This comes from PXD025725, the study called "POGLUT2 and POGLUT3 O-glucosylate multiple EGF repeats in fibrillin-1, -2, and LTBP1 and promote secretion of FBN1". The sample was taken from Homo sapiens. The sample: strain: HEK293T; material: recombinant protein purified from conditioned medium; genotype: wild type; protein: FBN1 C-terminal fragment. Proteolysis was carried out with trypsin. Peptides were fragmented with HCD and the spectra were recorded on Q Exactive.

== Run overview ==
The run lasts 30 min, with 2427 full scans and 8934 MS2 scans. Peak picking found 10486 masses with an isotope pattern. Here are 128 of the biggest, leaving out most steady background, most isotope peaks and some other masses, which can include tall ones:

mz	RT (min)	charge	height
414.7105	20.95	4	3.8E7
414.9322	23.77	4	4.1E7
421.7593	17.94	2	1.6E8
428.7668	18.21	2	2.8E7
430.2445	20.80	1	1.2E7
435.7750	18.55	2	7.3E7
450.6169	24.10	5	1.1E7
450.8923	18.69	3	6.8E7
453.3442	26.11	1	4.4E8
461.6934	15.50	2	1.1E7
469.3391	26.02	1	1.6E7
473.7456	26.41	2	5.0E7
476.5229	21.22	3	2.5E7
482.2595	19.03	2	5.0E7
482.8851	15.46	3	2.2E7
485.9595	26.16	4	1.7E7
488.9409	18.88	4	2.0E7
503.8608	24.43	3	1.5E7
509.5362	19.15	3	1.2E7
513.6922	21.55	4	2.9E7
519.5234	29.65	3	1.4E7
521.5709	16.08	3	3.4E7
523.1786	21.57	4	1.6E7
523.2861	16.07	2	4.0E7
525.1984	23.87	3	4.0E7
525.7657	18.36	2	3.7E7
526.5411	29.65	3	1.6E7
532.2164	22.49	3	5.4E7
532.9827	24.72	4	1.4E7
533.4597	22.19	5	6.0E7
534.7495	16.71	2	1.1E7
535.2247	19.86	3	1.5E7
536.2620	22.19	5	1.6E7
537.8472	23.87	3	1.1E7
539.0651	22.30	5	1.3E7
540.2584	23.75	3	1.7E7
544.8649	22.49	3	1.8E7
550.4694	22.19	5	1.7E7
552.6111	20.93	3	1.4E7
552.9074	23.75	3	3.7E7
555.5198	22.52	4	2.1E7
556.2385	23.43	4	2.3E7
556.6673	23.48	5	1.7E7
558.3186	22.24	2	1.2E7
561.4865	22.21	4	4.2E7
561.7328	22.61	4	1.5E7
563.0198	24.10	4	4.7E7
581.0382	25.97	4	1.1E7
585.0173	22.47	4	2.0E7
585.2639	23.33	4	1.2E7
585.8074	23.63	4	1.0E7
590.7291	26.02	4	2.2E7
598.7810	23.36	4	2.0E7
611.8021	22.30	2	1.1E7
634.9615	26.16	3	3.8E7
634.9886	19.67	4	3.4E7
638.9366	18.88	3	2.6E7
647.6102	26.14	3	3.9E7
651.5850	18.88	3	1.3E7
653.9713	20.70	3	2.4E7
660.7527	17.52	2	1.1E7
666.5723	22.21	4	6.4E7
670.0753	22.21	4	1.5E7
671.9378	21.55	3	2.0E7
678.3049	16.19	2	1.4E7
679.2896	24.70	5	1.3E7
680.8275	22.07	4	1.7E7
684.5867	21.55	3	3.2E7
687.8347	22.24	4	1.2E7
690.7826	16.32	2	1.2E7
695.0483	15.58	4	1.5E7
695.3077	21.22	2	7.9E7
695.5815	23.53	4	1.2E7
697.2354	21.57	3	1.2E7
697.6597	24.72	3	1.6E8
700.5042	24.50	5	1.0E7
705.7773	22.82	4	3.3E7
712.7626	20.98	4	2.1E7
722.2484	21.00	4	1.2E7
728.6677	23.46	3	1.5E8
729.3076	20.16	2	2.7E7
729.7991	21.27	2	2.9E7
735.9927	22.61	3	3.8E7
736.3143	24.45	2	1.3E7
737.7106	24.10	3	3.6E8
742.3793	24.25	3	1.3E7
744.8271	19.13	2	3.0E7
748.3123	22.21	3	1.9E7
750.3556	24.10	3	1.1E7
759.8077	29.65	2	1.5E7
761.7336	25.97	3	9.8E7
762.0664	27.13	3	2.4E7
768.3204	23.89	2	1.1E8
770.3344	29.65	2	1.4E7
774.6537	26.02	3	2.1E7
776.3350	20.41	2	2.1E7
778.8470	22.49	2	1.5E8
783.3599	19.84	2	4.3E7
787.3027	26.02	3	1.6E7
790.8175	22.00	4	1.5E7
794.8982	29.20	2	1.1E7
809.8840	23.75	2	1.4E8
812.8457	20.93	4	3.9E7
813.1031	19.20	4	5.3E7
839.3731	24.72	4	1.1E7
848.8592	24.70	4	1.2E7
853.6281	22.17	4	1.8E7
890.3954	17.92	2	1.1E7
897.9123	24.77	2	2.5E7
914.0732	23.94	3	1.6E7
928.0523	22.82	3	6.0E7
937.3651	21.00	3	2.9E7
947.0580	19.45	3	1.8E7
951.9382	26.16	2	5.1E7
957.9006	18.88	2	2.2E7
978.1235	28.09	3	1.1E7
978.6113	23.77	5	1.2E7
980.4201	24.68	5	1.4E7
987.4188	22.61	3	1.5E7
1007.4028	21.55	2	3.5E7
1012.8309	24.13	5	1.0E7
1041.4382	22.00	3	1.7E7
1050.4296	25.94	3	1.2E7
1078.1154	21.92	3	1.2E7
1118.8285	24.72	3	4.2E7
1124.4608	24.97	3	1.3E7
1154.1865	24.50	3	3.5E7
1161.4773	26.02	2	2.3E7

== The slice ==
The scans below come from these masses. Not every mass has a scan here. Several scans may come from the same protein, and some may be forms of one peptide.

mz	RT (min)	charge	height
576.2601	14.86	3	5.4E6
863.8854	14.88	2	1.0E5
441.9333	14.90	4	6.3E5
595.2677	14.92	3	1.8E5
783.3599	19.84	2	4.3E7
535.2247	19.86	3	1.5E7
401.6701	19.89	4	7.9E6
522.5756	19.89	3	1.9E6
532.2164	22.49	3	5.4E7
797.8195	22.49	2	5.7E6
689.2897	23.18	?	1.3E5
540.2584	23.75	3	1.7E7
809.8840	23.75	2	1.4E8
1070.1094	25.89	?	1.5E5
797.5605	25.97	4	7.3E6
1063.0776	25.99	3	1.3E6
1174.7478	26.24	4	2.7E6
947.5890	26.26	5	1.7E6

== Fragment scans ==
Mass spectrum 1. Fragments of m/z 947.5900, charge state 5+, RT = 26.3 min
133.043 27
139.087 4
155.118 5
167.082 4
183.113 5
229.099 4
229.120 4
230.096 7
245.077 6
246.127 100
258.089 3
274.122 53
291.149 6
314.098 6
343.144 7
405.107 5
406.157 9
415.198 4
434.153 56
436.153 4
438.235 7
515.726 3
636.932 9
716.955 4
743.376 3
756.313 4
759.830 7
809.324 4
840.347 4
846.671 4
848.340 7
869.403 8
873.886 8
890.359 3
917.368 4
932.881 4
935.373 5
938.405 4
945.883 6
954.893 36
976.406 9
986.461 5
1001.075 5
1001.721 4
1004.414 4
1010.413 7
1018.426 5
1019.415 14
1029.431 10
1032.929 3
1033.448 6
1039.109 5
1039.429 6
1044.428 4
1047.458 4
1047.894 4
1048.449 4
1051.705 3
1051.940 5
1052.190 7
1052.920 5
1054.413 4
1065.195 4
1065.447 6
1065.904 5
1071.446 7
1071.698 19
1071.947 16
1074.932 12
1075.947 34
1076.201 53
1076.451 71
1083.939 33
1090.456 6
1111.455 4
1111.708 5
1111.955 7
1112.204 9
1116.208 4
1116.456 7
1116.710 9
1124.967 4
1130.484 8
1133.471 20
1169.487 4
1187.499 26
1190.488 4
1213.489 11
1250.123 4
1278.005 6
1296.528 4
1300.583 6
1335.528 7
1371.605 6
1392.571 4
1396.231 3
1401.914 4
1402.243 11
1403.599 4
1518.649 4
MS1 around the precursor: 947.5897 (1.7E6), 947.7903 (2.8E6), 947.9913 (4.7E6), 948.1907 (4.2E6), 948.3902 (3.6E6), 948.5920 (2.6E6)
First choice: C(+57.02)IC(+57.02)PPGYSLQNEKC(+57.02)EDIDEC(+57.02)VEEPEIC(+57.02)ALGTC(+57.02)SNTEGSFK with a calcium ion in place of two protons (+37.947 Da); the site is not settled (fairly high)
Protein: Fibrillin-1 (FBN1, P35555)
Ions assigned: a2 246.127; b3 434.153; b2 274.122; y17^2 954.893; y19^2 1083.939; a1 133.043; y11 1187.499; y20^2 1133.471; y18^2 1019.415; y19-H2O^2 1074.932; y36^3 13C 1402.243; y21^2 1213.489; y9 1029.431; b16^2 976.406; a3 406.157; y8 869.403; y10 1130.484; y23^2 1335.528; y4 438.235; b7 848.340; y18-H2O^2 1010.413; C(+57.02)P-CO internal 230.096; b18^2 1090.456; y17-H2O^2 945.883; y22^2 1278.005; ED internal 245.077; y12 1300.583; y13 1371.605; b8 935.373; C(+57.02)ED internal 405.107; y11-H2O 1169.487; b8-H2O 917.368; b9 1048.449; y36^3 1401.914; y20-NH3^2 1124.967; PPGY internal 415.198; DI internal 229.120; b17^2 1032.929; C(+57.02)P internal 258.089

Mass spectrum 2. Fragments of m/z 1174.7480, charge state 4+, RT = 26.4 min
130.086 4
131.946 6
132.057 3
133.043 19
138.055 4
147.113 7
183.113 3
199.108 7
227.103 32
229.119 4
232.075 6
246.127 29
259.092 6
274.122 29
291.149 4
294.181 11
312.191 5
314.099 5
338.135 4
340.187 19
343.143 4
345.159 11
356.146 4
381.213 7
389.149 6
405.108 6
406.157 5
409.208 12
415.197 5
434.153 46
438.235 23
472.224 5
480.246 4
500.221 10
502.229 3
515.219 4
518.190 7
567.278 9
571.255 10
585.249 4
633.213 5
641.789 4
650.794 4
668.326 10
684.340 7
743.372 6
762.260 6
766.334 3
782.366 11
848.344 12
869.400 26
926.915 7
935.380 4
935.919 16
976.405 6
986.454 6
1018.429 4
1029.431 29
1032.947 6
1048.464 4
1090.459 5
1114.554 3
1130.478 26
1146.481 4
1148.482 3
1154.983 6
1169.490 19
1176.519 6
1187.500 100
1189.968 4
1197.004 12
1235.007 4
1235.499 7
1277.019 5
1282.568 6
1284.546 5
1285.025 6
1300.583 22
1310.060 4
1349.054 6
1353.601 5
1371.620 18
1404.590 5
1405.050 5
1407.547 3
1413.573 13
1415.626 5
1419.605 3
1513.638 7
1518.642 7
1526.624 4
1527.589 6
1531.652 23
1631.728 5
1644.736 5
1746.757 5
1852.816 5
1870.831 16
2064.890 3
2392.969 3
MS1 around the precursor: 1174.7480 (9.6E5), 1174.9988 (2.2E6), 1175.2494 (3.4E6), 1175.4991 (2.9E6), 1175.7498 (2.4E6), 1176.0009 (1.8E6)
Compared with scan 1, the neutral mass is about 37.95 Da lighter. The peaks in common include scan 1's b18^2, y4, y8, y9, y10, y11, y12 and y13. Shifted by that mass, divided by the ion's charge: that scan's y17^2 to 935.919.
First choice: C(+57.02)IC(+57.02)PPGYSLQNEKC(+57.02)EDIDEC(+57.02)VEEPEIC(+57.02)ALGTC(+57.02)SNTEGSFK (high)
Protein: Fibrillin-1 (FBN1, P35555)
Ions assigned: y11 1187.500; b3 434.153; EP internal 227.103; a2 246.127; y9 1029.431; b2 274.122; y10 1130.478; y8 869.400; y4 438.235; y14 1531.652; y12 1300.583; PEI internal 340.187; y11-H2O 1169.490; a1 133.043; y13 1371.620; y17^2 935.919; y17 1870.831; b23^2 1413.573; b7 848.344; y2 294.181; IC(+57.02)A internal 345.159; y7 782.366; PEIC(+57.02)A internal 571.255; y6 668.326; PEIC(+57.02) internal 500.221; y5 567.278; y17-H2O^2 926.915; EP-CO internal 199.108; y3 381.213; C(+57.02)EDI internal 518.190; y1 147.113; PEIC(+57.02)AL internal 684.340; y14-H2O 1513.638; b20^2 13C 1235.499; C(+57.02)A internal 232.075; b17^2 1032.947; C(+57.02)ED internal 405.108; EE internal 259.092; EC(+57.02)V internal 389.149; b22^2 1349.054; b19^2 1154.983; b16^2 976.405; y12-H2O 1282.568; b10 1176.519; b18^2 1090.459; a3 406.157; y17-H2O 1852.816; b23-NH3^2 1405.050; PPGY internal 415.197; y13-H2O 1353.601; y15 1644.736; b8 935.380; y12^2 650.794; EEP-H2O internal 338.135; y12-H2O^2 641.789; b9 1048.464; EEP internal 356.146; DI internal 229.119; y9^2 515.219; b20^2 1235.007; b25^2 1526.624; y1-NH3 130.086; y11-H2O^2 585.249; y14^2 766.334; b17 2064.890; b12 1419.605; PPGYS internal 502.229

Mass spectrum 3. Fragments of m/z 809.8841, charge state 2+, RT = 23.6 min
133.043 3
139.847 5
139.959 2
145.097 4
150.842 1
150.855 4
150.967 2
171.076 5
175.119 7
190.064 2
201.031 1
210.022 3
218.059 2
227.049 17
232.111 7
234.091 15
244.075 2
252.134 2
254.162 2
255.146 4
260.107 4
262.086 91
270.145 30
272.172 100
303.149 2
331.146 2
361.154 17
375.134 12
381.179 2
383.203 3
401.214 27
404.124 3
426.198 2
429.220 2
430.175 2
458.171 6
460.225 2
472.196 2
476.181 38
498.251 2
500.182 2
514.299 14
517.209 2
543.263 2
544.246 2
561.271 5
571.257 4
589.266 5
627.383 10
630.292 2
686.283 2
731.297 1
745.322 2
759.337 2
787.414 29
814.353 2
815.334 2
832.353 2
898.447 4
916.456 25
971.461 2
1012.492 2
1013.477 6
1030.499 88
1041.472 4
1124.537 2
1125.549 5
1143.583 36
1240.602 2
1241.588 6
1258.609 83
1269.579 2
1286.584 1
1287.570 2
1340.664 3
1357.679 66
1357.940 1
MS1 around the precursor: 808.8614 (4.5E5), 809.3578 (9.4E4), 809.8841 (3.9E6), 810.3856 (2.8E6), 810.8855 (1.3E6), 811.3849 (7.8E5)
First choice: TC(+57.02)VDINEC(+57.02)LLEPR (high)
Protein: Fibrillin-1 (FBN1, P35555)
Ions assigned: y2 272.172; b2 262.086; y8 1030.499; y10 1258.609; y11 1357.679; b4 476.181; y9 1143.583; y6 787.414; y3 401.214; y7 916.456; b3 361.154; a2 234.091; y4 514.299; C(+57.02)VD internal 375.134; y5 627.383; C(+57.02)V-CO internal 232.111; y1 175.119; y10-NH3 1241.588; y8-NH3 1013.477; b4-H2O 458.171; a5 561.271; b5 589.266; C(+57.02)V internal 260.107; y2-NH3 255.146; y7-H2O 898.447; b5-H2O 571.257; y3-H2O 383.203; imm C(cam) 133.043; NEC(+57.02) internal 404.124; INEC(+57.02) internal 517.209; b2-H2O 244.075; b7 832.353; y8-H2O 1012.492; y10-H2O 1240.602; b6-NH3 686.283; y2-H2O 254.162

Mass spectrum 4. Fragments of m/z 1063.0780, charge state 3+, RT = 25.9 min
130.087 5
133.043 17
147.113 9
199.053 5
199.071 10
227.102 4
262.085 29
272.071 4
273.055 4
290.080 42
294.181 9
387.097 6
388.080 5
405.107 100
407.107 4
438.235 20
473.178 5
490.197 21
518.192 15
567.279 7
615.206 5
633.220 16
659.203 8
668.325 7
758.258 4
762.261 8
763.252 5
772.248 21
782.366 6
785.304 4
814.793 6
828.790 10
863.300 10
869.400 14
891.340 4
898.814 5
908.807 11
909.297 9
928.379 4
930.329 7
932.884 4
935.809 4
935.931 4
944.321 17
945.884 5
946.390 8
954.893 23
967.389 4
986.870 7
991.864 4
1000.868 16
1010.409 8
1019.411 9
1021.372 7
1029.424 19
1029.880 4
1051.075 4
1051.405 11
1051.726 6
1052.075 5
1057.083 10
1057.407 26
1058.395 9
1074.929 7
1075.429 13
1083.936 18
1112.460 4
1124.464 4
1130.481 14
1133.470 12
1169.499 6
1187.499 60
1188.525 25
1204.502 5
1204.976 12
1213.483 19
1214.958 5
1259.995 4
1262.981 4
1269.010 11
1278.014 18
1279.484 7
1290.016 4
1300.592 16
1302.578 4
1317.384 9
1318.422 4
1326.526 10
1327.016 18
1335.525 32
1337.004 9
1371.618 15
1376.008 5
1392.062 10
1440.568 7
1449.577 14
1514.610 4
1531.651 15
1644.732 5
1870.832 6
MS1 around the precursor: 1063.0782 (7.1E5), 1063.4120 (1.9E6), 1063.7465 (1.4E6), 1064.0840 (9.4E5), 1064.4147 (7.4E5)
Relative to scan 1, the neutral mass is about 1546.70 Da lighter. Recurring here: scan 1's y12, y13, y18^2, y19^2, y20^2, y21^2, y22^2 and y23^2.
First choice: C(+57.02)EDIDEC(+57.02)VEEPEIC(+57.02)ALGTC(+57.02)SNTEGSFK plus a calcium ion in place of two protons (+37.947 Da), site not determined (fairly high)
Protein: Fibrillin-1 (FBN1, P35555)
Ions assigned: b3 405.107; y11 1187.499; b2 290.080; y23^2 1335.525; a2 262.085; parent-NH3^3 1057.407; a4 490.197; y4 438.235; y9 1029.424; y21^2 1213.483; y22^2 1278.014; y23-NH3^2 1327.016; y19^2 1083.936; a1 133.043; y12 1300.592; b5 633.220; y14 1531.651; y13 1371.618; b4 518.192; y8 869.400; y25^2 1449.577; y10 1130.481; y19-NH3^2 1075.429; y20^2 1133.470; y21-NH3^2 1204.976; y22-H2O^2 1269.010; parent-H2O^3 1057.083; y23-H2O^2 1326.526; y24^2 1392.062; b10 1317.384; y2 294.181; y18^2 1019.411; y1 147.113; y18-H2O^2 1010.409; b6 762.261; y25-H2O^2 1440.568; y5 567.279; y19-H2O^2 1074.929; y6 668.325; b3-H2O 387.097; y11-H2O 1169.499; y7 782.366; y17 1870.832; b5-H2O 615.206; y1-NH3 130.087; y15 1644.732; PE internal 227.102; y10-H2O 1112.460; b2-H2O 272.071; y14-NH3 1514.610; y20-H2O^2 1124.464; y24^3 928.379

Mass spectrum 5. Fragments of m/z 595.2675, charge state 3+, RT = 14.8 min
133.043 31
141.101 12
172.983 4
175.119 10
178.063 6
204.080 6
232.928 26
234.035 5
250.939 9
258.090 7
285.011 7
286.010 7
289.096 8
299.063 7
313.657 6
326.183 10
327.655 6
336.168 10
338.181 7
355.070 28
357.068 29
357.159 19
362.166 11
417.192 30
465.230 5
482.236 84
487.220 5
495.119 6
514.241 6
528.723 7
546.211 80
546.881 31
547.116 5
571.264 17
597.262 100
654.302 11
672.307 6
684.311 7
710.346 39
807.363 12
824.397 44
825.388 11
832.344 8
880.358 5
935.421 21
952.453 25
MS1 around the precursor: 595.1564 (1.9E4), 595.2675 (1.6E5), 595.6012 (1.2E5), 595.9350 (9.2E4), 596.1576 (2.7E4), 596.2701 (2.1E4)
First choice: (+57.02)-KC(+57.02)APGTC(+57.02)QNLDGSYR (low); K(+57.02)C(+57.02)APGTC(+57.02)QNLDGSYR (very low)
Positional isomers that this scan does not fully resolve.
Protein: Fibrillin-1 (FBN1, P35555), if the peptide is right
Ions assigned (first sequence): y5 597.262; y4 482.236; y7 824.397; y6 710.346; imm C(cam) 133.043; b3 417.192; y8 952.453; y8-NH3 935.421; b5 571.264; y7-NH3 807.363; b6-H2O 654.302; y1 175.119; b7 832.344; C(+57.02)Q internal 289.096; b9-H2O^2 528.723; y12^2 684.311; y2 338.181; b6 672.307; b4 514.241; b6-H2O^2 327.655

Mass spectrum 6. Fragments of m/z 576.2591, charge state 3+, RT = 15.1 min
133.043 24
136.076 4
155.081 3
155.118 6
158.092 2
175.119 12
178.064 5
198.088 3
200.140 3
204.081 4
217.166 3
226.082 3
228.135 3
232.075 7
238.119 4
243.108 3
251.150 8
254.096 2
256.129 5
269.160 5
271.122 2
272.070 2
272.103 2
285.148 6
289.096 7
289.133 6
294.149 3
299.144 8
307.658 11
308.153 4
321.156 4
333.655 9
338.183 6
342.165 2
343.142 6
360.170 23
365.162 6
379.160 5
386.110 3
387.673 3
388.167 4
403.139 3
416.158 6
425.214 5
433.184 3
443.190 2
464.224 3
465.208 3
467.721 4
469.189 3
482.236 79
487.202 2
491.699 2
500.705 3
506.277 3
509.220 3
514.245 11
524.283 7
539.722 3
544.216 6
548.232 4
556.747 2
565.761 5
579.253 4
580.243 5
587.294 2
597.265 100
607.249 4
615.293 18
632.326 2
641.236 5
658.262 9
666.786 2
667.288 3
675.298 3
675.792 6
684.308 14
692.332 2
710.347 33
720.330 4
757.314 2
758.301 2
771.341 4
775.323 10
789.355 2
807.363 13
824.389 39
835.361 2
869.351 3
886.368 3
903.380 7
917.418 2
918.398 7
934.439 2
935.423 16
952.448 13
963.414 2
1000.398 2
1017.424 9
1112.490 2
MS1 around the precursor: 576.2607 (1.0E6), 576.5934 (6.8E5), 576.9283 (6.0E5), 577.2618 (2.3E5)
First choice: KC(+57.02)APGTC(+57.02)QNLDGSYR (high)
Protein: Fibrillin-1 (FBN1, P35555)
Ions assigned: y5 597.265; y4 482.236; y7 824.389; y6 710.347; imm C(cam) 133.043; b3 360.170; b6 615.293; y8-NH3 935.423; y12^2 684.308; y7-NH3 807.363; y8 952.448; y1 175.119; b5 514.245; b7 775.323; PGTC(+57.02)QN internal 658.262; b9 1017.424; b6-H2O^2 299.144; C(+57.02)Q internal 289.096; C(+57.02)A internal 232.075; b8 903.380; b3-NH3 343.142; b2 289.133; y2 338.183; y12-NH3^2 675.792; PGTC(+57.02)Q internal 544.216; PGTC(+57.02) internal 416.158; y3 425.214; PGT internal 256.129; b7-H2O^2 379.160; b10^2 565.761; y5-H2O 579.253; y2-NH3 321.156; imm Y 136.076; y8-H2O^2 467.721; b6^2 308.153; C(+57.02)A-CO internal 204.081; b7^2 388.167; y9-NH3^2 548.232; PGT-H2O internal 238.119; y12-H2O^2 675.298; NL-CO internal 200.140; b9^2 509.220; QN internal 243.108; b9-NH3^2 500.705; PG internal 155.081; NL internal 228.135; y4-NH3 465.208; C(+57.02)QN internal 403.139; y4-H2O 464.224; y8-H2O 934.439; b9-NH3 1000.398; b8-H2O^2 443.190; y1-NH3 158.092; y9 1112.490; b7-H2O 757.314; b2-H2O 271.122; y9^2 556.747; b7-NH3 758.301; b2-NH3 272.103; y6-H2O 692.332; a6 587.294

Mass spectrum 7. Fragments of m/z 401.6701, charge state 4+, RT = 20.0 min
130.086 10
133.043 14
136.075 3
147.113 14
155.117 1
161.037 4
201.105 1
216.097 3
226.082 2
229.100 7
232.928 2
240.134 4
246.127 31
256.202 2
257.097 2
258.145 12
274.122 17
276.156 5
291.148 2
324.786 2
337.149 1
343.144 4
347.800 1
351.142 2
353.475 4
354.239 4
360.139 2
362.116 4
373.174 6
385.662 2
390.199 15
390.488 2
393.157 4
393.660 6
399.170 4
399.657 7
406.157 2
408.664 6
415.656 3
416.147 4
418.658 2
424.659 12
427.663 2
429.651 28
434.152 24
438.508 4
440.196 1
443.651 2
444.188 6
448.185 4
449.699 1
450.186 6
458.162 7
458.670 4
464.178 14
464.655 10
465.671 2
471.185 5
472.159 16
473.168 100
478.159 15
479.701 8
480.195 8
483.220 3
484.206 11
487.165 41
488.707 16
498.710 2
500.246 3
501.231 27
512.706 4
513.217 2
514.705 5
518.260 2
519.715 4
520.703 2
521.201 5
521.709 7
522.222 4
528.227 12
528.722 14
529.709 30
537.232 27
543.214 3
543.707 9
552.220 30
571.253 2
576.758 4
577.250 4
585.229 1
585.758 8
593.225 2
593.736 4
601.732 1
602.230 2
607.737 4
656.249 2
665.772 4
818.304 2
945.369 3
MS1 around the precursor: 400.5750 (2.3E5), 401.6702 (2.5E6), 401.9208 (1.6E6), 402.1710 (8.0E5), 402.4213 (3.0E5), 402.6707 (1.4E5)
First choice: no reliable match

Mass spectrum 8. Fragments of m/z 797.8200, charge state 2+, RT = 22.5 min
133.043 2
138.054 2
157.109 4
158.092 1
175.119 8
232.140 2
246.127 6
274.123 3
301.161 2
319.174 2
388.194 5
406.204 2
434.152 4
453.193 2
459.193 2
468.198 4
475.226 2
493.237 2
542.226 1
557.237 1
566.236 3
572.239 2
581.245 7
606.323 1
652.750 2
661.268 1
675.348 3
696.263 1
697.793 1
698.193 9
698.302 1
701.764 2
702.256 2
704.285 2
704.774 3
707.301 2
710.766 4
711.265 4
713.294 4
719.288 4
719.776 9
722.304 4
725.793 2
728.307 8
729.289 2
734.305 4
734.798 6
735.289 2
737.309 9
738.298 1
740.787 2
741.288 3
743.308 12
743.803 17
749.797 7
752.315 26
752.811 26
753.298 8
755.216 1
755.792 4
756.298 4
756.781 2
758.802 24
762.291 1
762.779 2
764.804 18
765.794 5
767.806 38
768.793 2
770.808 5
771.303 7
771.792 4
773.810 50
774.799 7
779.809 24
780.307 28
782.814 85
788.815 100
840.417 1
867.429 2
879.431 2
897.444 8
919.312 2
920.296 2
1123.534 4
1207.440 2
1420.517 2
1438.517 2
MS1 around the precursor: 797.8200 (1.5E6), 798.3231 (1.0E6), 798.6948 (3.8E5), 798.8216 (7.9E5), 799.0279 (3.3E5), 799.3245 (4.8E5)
First choice: C(+57.02)LC(+57.02)PEGFSLSSSGR, carrying a calcium ion in place of two protons (+37.947 Da) at an undetermined site (medium)
Protein: Fibrillin-1 (FBN1, P35555), if the peptide is right
Ions assigned: parent-H2O^2 788.815; b5 698.193; y9 897.444; y1 175.119; y11^2 581.245; a2 246.127; y4-H2O 388.194; b3 434.152; y1-H2O 157.109; b2 274.123; y7-H2O 675.348; y3 319.174; y5-H2O 475.226; y9-H2O 879.431; a1 133.043; y12-NH3^2 652.750; b13 1420.517; y11-H2O^2 572.239; y3-H2O 301.161; y2 232.140; y5 493.237; y4 406.204; b6 755.216; y12^2 661.268; y6 606.323; y8 840.417; y1-NH3 158.092

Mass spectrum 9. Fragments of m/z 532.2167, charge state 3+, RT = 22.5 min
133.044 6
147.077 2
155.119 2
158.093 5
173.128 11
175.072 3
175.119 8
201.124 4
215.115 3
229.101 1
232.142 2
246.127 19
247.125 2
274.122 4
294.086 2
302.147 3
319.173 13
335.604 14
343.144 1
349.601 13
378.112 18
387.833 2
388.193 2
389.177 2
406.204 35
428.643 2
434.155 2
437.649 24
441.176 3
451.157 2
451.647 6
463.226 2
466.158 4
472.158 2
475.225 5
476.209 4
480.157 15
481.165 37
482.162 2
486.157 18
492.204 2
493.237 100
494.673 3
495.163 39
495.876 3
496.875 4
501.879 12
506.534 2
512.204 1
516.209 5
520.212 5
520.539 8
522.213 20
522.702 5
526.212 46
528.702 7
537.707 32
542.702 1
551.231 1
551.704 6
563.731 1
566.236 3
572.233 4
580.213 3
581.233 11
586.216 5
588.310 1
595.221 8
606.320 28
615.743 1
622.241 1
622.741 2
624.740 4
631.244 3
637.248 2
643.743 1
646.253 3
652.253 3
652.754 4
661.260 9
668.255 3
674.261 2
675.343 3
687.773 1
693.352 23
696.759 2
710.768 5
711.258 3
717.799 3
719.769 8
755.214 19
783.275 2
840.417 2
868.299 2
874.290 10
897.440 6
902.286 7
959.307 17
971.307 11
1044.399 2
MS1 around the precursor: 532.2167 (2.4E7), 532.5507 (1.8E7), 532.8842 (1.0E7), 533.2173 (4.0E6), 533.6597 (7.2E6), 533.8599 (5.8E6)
First choice: C(+57.02)LC(+57.02)PEGFSLSSSGR plus a calcium ion in place of two protons (+37.947 Da), site not determined (fairly high)
Protein: Fibrillin-1 (FBN1, P35555)
Ions assigned: y5 493.237; parent-H2O^3 526.212; y4 406.204; y6 606.320; y7 693.352; b6 755.214; a2 246.127; y3 319.173; SL-CO internal 173.128; b8-H2O 971.307; a7 874.290; y12^2 661.260; y1 175.119; b7 902.286; y9 897.440; a1 133.044; y1-NH3 158.093; y5-H2O 475.225; y11-H2O^2 572.233; b2 274.122; y12-NH3^2 652.754; y5-NH3 476.209; SL internal 201.124; y12^3 441.176; y3-NH3 302.147; y7-H2O 675.343; y2-NH3 215.115; y12-H2O^2 652.253; y13^2 717.799; SS internal 175.072; y2 232.142; b3 434.155; y4-NH3 389.177; y11^3 387.833; y5^2 247.125; SS-CO internal 147.077; y4-H2O 388.193; y8 840.417; y6-H2O 588.310

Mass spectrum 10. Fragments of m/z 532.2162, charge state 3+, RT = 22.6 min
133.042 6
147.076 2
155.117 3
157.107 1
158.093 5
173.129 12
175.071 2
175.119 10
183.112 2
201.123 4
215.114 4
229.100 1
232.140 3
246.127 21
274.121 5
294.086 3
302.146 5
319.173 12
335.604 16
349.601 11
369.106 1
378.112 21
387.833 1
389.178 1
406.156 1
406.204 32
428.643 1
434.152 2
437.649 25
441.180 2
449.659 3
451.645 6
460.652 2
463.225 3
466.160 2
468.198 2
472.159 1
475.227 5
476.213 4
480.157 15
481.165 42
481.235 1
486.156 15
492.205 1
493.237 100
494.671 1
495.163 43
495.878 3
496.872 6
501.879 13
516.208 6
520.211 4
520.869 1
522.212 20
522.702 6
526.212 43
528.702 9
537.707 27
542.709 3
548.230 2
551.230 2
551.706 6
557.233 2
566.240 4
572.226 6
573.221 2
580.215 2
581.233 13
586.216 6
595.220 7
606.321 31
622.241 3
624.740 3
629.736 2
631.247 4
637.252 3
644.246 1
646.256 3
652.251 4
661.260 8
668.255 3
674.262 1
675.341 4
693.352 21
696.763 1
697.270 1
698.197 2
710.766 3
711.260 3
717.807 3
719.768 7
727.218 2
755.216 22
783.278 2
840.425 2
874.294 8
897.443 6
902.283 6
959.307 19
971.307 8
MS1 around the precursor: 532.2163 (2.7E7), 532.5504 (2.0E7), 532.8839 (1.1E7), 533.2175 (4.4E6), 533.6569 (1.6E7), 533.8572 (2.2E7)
Same precursor as scan 9 and at about the same time. Shared peaks include that scan's y5, y6, y7, y8, y9, y11^3, y12^2 and y13^2.
First choice: C(+57.02)LC(+57.02)PEGFSLSSSGR and a calcium ion in place of two protons (+37.947 Da), position not fixed by the fragments (fairly high)
Protein: Fibrillin-1 (FBN1, P35555)
Ions assigned: y5 493.237; parent-H2O^3 526.212; y4 406.204; y6 606.321; b6 755.216; y7 693.352; a2 246.127; y3 319.173; SL-CO internal 173.129; y1 175.119; b8-H2O 971.307; y12^2 661.260; a7 874.294; b7 902.283; a1 133.042; y9 897.443; y5-H2O 475.227; y1-NH3 158.093; b2 274.121; y3-NH3 302.146; y12-H2O^2 652.251; y7-H2O 675.341; SL internal 201.123; y5-NH3 476.213; y2-NH3 215.114; y2 232.140; y13^2 717.807; b3 434.152; b5 698.197; SS internal 175.071; SS-CO internal 147.076; a6 727.218; SL-H2O internal 183.112; y8 840.425; a3 406.156; y11^3 387.833; y4-NH3 389.178; y1-H2O 157.107

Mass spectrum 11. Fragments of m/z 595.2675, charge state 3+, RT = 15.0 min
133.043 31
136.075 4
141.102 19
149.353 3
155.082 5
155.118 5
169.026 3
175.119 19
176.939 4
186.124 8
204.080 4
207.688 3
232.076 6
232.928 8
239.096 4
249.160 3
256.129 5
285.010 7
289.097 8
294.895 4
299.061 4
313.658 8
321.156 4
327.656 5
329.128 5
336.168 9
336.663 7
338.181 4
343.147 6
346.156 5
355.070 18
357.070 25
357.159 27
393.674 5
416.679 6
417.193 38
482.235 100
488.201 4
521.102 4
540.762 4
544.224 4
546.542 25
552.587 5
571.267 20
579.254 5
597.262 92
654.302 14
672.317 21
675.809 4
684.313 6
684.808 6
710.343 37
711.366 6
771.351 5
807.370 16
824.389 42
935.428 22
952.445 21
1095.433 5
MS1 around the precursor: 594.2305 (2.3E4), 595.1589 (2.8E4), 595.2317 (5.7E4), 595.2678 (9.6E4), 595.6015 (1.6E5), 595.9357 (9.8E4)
Relative to scan 6, the neutral mass is about 57.03 Da heavier. Recurring here: scan 6's y1, y2, y4, y5, y6, y7, y8 and y12^2. Shifted by that mass, divided by the ion's charge: scan 6's b2 to 346.156, b3 to 417.193, b5 to 571.267, b6 to 672.317, b6^2 to 336.663.
First choice: (+57.02)-KC(+57.02)APGTC(+57.02)QNLDGSYR (fairly high); K(+57.02)C(+57.02)APGTC(+57.02)QNLDGSYR (very low)
Positional isomers that this scan does not fully resolve.
Protein: Fibrillin-1 (FBN1, P35555)
Ions assigned (first sequence): y4 482.235; y5 597.262; y7 824.389; b3 417.193; y6 710.343; imm C(cam) 133.043; y8-NH3 935.428; y8 952.445; b6 672.317; b5 571.267; y1 175.119; y7-NH3 807.370; b6-H2O 654.302; b1 186.124; C(+57.02)Q internal 289.097; b6^2 336.663; C(+57.02)A internal 232.076; b7^2 416.679; y12^2 684.313; PG internal 155.082; b6-H2O^2 327.656; PGT internal 256.129; b2 346.156; b2-NH3 329.128; y5-H2O 579.254; y9-NH3 1095.433; y2-NH3 321.156; imm Y 136.075; C(+57.02)A-CO internal 204.080; y2 338.181

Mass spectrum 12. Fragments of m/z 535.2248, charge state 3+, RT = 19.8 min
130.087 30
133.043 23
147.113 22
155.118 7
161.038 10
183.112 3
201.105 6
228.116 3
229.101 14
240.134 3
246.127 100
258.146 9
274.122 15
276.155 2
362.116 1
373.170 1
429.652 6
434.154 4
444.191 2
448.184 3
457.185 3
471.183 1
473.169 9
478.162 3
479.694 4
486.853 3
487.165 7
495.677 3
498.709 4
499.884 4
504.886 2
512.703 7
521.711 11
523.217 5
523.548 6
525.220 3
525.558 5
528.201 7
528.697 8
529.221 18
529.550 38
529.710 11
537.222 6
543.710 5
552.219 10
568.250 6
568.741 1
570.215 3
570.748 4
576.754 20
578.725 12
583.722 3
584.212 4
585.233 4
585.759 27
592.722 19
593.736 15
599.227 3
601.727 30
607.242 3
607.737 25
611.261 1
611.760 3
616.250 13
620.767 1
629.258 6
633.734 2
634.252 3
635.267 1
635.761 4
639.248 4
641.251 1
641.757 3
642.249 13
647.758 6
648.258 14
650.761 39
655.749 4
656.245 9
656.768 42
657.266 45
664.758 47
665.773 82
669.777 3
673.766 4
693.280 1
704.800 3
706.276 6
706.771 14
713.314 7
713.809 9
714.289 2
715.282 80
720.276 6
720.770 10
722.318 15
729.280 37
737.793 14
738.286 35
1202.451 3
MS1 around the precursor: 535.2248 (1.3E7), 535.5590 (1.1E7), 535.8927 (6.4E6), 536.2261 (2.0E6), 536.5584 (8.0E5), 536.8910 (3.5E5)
First choice: unidentified

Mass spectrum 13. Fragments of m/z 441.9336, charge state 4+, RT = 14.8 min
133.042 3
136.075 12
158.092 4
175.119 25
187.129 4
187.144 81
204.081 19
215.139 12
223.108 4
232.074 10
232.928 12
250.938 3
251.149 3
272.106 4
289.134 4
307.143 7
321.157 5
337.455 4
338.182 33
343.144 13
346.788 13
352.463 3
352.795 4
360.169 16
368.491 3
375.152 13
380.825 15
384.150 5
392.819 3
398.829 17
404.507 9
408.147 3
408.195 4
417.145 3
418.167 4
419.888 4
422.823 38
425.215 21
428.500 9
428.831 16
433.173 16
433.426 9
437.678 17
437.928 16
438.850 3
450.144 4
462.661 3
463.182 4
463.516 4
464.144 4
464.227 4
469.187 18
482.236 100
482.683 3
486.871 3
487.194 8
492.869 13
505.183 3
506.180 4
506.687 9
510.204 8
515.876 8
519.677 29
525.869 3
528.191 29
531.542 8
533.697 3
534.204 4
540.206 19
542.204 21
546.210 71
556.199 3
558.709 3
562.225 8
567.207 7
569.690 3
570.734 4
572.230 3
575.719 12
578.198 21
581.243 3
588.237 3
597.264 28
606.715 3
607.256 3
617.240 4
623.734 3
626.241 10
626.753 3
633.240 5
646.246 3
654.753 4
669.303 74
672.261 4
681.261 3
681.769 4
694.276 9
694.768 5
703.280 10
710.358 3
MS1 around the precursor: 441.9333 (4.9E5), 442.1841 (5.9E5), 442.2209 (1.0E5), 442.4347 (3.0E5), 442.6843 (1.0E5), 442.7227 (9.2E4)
First choice: not identified

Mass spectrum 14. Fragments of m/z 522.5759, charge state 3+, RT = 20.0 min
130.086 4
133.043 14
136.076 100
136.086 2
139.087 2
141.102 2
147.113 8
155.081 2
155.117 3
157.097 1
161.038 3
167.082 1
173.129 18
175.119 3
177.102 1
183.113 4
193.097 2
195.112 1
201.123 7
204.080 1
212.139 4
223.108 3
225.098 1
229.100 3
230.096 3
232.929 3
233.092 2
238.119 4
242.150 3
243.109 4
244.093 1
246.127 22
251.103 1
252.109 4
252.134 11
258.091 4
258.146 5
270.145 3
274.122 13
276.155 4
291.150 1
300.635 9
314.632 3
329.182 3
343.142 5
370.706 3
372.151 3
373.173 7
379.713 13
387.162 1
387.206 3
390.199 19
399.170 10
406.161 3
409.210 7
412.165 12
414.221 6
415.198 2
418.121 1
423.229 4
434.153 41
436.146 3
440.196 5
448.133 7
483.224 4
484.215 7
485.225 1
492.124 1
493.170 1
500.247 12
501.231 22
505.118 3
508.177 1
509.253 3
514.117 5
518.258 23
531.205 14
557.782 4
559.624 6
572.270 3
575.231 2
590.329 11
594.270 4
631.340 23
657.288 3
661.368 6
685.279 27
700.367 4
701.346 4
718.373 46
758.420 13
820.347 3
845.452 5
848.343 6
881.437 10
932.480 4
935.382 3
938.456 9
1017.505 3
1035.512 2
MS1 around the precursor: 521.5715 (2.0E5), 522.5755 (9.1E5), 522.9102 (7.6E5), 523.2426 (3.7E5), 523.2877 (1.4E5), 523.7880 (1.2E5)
Relative to scan 2, this peptide measures about 3130.26 Da lighter. Shared peaks include scan 2's b2, b3, b7, b8 and y1.
First choice: C(+57.02)IC(+57.02)PPGYSLQNEK (high)
Protein: Fibrillin-1 (FBN1, P35555)
Ions assigned: imm Y 136.076; y6 718.373; b3 434.153; b6 685.279; y5 631.340; y4 518.258; y4-NH3 501.231; a2 246.127; y3 390.199; SL-CO internal 173.129; b4 531.205; a1 133.043; b2 274.122; y4-H2O 500.247; C(+57.02)PPG internal 412.165; PPG internal 252.134; y7 881.437; y8 938.456; y1 147.113; y3-NH3 373.173; SL internal 201.123; b7 848.343; y2-H2O 258.146; SL-H2O internal 183.113; QN internal 243.109; y10-H2O^2 557.782; y2 276.155; y1-NH3 130.086; y6-NH3 701.346; C(+57.02)P internal 258.091; y6-H2O 700.367; QNE internal 372.151; y9-H2O 1017.505; LQ internal 242.150; y9-H2O^2 509.253; YS-CO internal 223.108; b8 935.382; a6 657.288; C(+57.02)P-CO internal 230.096; a3 406.161; SLQ internal 329.182; a7 820.347; y9 1035.512; PG internal 155.081; PPGY internal 415.198; YS-H2O internal 233.092; NE internal 244.093; PP internal 195.112; YS internal 251.103

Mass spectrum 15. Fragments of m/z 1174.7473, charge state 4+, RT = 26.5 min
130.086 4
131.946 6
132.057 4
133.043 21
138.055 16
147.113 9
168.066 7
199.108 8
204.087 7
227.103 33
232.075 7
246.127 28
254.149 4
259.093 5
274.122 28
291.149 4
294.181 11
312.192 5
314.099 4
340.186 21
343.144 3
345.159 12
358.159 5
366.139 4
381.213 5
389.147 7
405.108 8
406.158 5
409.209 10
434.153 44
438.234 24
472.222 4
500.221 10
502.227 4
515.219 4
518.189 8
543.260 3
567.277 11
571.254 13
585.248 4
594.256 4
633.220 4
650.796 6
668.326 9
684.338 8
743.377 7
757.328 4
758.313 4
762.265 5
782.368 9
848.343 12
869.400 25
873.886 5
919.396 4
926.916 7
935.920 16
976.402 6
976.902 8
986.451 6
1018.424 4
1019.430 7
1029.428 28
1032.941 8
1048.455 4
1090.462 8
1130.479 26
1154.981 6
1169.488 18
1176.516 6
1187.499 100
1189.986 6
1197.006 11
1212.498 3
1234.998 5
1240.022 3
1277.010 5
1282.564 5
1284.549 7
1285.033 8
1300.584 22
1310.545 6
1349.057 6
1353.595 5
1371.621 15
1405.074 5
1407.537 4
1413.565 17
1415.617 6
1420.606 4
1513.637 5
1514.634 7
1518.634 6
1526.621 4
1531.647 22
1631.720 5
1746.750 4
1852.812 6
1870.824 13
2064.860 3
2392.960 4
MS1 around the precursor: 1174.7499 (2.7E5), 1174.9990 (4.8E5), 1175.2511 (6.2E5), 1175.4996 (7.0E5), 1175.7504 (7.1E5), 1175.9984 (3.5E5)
The same precursor as scan 2 and at about the same time. The peaks in common include that scan's y10, y11, y12, y12^2, y13, y14, y17 and y17^2.
First choice: C(+57.02)IC(+57.02)PPGYSLQNEKC(+57.02)EDIDEC(+57.02)VEEPEIC(+57.02)ALGTC(+57.02)SNTEGSFK (high)
Protein: Fibrillin-1 (FBN1, P35555)
Ions assigned: y11 1187.499; b3 434.153; EP internal 227.103; a2 246.127; y9 1029.428; b2 274.122; y10 1130.479; y8 869.400; y4 438.234; y14 1531.647; y12 1300.584; PEI internal 340.186; a1 133.043; y11-H2O 1169.488; b23^2 1413.565; y17^2 935.920; y13 1371.621; y17 1870.824; PEIC(+57.02)A internal 571.254; b7 848.343; IC(+57.02)A internal 345.159; y5 567.277; y2 294.181; PEIC(+57.02) internal 500.221; y1 147.113; y6 668.326; y7 782.368; b17^2 1032.941; C(+57.02)EDI internal 518.189; C(+57.02)ED internal 405.108; PEIC(+57.02)AL internal 684.338; b18^2 1090.462; EP-CO internal 199.108; b16^2 13C 976.902; y14-NH3 1514.634; EC(+57.02)V internal 389.147; C(+57.02)A internal 232.075; y17-H2O^2 926.916; b19^2 1154.981; y12^2 650.796; b22^2 1349.057; y17-H2O 1852.812; b10 1176.516; b16^2 976.402; y3 381.213; y14-H2O 1513.637; EE internal 259.093; y12-H2O 1282.564; a3 406.158; b20^2 1234.998; EDI internal 358.159; b9 1048.455; y11-H2O^2 585.248; y9^2 515.219; y1-NH3 130.086; b25^2 1526.621; y14-H2O^2 757.328; y11^2 594.256; PPGYS internal 502.227

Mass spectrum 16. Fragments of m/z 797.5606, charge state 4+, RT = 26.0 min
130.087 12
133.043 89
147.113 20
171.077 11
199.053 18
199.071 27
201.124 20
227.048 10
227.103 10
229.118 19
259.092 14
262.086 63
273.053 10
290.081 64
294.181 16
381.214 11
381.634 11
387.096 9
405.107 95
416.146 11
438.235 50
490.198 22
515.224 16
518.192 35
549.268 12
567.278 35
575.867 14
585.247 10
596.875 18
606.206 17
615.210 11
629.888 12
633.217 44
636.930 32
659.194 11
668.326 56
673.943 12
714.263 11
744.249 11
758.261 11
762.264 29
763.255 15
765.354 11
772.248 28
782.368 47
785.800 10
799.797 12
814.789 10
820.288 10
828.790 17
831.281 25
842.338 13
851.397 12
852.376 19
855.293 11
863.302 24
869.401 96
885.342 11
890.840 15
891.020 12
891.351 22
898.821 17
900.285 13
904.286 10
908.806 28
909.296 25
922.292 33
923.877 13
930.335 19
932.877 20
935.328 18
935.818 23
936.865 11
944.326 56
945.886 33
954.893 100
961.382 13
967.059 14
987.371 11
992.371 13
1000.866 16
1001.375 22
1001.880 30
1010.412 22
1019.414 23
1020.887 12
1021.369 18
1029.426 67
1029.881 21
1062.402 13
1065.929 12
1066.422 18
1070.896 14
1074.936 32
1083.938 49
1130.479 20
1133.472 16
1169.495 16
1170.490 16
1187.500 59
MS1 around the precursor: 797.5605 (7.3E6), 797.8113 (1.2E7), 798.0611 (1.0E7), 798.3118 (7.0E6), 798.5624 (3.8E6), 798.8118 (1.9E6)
The same neutral mass as scan 4, at another charge and at about the same time. A modification may sit on another residue here, which would move the fragments between the two sites. Shared peaks include that scan's y7, y8, y9, y10, y11, y18^2, y19^2 and y20^2.
First choice: C(+57.02)EDIDEC(+57.02)VEEPEIC(+57.02)ALGTC(+57.02)SNTEGSFK with a calcium ion in place of two protons (+37.947 Da) (unlocalised) (fairly high)
Protein: Fibrillin-1 (FBN1, P35555)
Ions assigned: y17^2 954.893; y8 869.401; b3 405.107; a1 133.043; y9 1029.426; b2 290.081; a2 262.086; y11 1187.500; y6 668.326; y4 438.235; y19^2 1083.938; y7 782.368; b5 633.217; b4 518.192; y5 567.278; y17-H2O^2 945.886; b7 922.292; y19-H2O^2 1074.936; b6 762.264; y18^2 1019.414; y18-H2O^2 1010.412; a4 490.198; y10 1130.479; y1 147.113; DI-CO internal 201.124; DI internal 229.118; y8-NH3 852.376; b8 1021.369; y9^2 515.224; y2 294.181; y11-H2O 13C 1170.490; y20^2 1133.472; y11-H2O 1169.495; EE internal 259.092; y8-H2O 851.397; y1-NH3 130.087; y5-H2O 549.268; y3 381.214; b5-H2O 615.210; b6-H2O 744.249; EP internal 227.103; b7-H2O 904.286; y11-H2O^2 585.247; b3-H2O 387.096

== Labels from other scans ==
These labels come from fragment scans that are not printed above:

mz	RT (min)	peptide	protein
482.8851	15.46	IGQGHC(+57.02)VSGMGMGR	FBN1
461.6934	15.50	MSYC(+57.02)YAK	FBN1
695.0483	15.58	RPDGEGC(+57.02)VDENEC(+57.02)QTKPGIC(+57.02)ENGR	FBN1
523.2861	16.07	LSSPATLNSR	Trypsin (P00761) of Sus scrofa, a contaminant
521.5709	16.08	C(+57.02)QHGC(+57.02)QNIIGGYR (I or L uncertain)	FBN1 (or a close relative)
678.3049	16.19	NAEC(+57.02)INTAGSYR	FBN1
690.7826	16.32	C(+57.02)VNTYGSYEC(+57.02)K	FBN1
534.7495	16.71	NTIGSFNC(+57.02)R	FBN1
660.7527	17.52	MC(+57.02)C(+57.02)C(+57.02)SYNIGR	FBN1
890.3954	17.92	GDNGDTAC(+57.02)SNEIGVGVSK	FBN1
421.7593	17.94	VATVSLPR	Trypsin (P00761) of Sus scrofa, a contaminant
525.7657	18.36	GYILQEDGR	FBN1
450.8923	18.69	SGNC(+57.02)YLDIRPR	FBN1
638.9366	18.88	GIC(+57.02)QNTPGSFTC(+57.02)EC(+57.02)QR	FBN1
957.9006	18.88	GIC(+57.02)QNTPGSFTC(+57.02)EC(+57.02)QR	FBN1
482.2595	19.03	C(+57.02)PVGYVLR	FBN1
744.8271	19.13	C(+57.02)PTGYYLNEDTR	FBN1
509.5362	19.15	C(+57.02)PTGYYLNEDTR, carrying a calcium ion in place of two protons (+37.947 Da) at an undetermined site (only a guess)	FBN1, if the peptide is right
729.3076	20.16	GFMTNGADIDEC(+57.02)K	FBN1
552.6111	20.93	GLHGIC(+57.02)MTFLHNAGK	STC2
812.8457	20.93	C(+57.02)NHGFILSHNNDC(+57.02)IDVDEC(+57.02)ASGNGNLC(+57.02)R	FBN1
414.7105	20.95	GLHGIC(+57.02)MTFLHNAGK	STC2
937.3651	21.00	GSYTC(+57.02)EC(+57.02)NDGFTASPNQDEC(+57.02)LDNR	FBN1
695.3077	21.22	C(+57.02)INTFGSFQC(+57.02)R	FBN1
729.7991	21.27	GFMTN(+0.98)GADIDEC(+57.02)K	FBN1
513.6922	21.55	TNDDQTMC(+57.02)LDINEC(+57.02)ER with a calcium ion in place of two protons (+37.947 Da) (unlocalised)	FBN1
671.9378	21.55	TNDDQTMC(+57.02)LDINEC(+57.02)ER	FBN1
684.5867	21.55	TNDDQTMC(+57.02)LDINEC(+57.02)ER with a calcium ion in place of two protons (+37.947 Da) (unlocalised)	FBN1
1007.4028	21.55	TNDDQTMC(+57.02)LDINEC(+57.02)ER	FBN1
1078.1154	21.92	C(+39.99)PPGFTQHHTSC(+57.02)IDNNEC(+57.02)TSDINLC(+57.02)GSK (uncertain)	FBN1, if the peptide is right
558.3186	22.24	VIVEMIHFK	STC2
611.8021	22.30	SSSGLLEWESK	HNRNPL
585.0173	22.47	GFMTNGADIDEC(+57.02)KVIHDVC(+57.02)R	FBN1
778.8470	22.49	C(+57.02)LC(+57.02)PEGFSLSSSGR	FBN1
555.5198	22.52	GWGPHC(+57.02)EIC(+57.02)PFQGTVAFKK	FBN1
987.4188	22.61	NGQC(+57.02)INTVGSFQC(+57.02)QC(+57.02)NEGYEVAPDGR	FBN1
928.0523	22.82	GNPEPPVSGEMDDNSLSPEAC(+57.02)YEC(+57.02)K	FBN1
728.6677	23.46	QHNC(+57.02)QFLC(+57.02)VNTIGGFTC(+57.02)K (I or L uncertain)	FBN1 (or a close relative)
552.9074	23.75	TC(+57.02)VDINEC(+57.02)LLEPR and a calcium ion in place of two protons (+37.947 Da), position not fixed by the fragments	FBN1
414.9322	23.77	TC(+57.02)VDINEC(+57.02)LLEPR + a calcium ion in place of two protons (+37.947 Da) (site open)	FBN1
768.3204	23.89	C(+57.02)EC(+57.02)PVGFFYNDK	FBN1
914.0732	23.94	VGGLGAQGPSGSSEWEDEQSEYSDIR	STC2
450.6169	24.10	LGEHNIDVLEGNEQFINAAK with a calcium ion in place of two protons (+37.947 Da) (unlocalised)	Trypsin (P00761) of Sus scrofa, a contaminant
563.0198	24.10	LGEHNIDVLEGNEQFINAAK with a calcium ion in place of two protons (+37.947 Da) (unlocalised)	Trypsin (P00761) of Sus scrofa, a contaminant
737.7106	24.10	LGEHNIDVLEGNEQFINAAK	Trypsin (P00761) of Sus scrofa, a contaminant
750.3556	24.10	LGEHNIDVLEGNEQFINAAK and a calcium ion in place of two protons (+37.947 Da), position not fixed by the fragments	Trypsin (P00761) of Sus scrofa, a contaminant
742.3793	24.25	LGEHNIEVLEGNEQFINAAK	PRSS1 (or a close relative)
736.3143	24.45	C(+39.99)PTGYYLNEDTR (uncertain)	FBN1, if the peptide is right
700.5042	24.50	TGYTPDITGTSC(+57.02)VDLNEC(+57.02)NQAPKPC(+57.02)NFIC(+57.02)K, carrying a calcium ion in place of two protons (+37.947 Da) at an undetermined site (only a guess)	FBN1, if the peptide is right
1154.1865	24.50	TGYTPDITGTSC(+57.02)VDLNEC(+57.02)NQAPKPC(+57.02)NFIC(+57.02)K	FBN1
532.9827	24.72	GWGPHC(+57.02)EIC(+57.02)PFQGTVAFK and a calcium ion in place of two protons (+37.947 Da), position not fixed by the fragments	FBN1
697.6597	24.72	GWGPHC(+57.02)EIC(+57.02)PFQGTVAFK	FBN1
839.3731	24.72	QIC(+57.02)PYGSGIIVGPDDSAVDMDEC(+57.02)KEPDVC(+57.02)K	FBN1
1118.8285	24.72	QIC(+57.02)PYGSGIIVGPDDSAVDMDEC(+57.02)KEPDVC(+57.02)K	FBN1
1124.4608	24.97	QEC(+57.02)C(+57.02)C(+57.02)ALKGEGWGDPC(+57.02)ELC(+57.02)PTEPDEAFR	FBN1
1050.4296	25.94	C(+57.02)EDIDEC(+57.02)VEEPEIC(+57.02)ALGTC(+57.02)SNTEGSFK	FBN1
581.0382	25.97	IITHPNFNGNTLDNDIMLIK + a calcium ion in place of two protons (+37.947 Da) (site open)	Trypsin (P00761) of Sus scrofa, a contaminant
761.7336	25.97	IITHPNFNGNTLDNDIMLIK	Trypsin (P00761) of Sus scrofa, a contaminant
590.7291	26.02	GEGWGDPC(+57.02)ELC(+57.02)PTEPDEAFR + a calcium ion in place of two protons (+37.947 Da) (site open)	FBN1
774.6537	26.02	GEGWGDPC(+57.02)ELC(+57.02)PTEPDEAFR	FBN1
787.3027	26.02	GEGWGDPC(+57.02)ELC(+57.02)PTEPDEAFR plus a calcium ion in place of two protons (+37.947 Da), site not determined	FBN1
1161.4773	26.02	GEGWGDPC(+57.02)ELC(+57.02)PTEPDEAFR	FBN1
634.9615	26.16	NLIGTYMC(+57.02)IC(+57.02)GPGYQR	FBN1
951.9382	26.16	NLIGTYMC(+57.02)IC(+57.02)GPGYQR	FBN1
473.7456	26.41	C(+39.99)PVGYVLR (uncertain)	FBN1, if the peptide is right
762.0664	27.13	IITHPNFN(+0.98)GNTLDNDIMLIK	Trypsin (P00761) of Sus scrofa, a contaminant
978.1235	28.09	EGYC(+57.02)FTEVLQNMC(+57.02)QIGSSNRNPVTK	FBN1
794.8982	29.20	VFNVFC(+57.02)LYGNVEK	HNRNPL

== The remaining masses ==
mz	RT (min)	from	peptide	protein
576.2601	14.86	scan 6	KC(+57.02)APGTC(+57.02)QNLDGSYR	FBN1
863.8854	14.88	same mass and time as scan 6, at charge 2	KC(+57.02)APGTC(+57.02)QNLDGSYR	FBN1
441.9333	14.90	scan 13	unknown	-
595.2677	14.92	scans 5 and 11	(+57.02)-KC(+57.02)APGTC(+57.02)QNLDGSYR (site uncertain)	FBN1
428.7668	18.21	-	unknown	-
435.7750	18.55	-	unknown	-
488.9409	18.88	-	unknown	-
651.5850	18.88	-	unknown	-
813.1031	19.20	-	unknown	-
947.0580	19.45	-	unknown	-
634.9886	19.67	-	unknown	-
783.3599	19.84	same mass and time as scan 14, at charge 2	C(+57.02)IC(+57.02)PPGYSLQNEK	FBN1
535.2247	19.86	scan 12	unknown	-
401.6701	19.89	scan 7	unknown	-
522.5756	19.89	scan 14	C(+57.02)IC(+57.02)PPGYSLQNEK	FBN1
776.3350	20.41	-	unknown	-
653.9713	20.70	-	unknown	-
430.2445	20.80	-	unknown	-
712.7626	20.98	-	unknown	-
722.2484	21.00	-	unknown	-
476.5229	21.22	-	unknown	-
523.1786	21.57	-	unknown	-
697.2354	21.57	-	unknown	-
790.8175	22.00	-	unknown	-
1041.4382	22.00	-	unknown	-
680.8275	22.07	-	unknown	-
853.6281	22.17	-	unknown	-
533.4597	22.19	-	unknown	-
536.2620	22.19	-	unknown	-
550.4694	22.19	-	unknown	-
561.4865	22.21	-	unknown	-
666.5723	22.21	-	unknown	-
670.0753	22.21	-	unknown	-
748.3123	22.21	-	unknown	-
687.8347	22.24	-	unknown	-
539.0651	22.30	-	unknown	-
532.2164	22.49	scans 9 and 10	C(+57.02)LC(+57.02)PEGFSLSSSGR with a calcium ion in place of two protons (+37.947 Da); the site is not settled	FBN1
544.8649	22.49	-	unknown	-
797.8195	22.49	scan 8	C(+57.02)LC(+57.02)PEGFSLSSSGR plus a calcium ion in place of two protons (+37.947 Da), site not determined (uncertain)	FBN1, if the peptide is right
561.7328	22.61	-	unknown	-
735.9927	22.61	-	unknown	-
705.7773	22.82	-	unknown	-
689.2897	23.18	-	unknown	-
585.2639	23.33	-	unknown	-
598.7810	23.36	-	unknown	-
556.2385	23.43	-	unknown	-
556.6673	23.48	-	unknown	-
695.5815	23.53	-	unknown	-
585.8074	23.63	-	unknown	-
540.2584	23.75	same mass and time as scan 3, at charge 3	TC(+57.02)VDINEC(+57.02)LLEPR	FBN1
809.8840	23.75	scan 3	TC(+57.02)VDINEC(+57.02)LLEPR	FBN1
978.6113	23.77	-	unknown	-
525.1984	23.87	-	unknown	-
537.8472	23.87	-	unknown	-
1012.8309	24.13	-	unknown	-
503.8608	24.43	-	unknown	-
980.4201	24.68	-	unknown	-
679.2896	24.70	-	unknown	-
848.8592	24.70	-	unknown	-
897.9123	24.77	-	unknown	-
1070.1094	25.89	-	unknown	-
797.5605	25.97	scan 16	C(+57.02)EDIDEC(+57.02)VEEPEIC(+57.02)ALGTC(+57.02)SNTEGSFK + a calcium ion in place of two protons (+37.947 Da) (site open)	FBN1
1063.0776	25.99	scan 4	C(+57.02)EDIDEC(+57.02)VEEPEIC(+57.02)ALGTC(+57.02)SNTEGSFK, carrying a calcium ion in place of two protons (+37.947 Da) at an undetermined site	FBN1
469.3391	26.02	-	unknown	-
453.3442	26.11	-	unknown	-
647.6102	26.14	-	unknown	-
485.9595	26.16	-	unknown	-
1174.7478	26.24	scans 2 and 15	C(+57.02)IC(+57.02)PPGYSLQNEKC(+57.02)EDIDEC(+57.02)VEEPEIC(+57.02)ALGTC(+57.02)SNTEGSFK	FBN1
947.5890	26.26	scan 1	C(+57.02)IC(+57.02)PPGYSLQNEKC(+57.02)EDIDEC(+57.02)VEEPEIC(+57.02)ALGTC(+57.02)SNTEGSFK + a calcium ion in place of two protons (+37.947 Da) (site open)	FBN1
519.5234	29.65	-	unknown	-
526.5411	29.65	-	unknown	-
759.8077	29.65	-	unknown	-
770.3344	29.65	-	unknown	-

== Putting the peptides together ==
- Scans 1, 2, 3, 4, 6, 9, 10, 11, 14, 15 and 16: 6 peptides of Fibrillin-1 (FBN1, P35555). These scans cover residues 1970-2051 of its 2871 residues. Scans 5 and 8 may belong here too.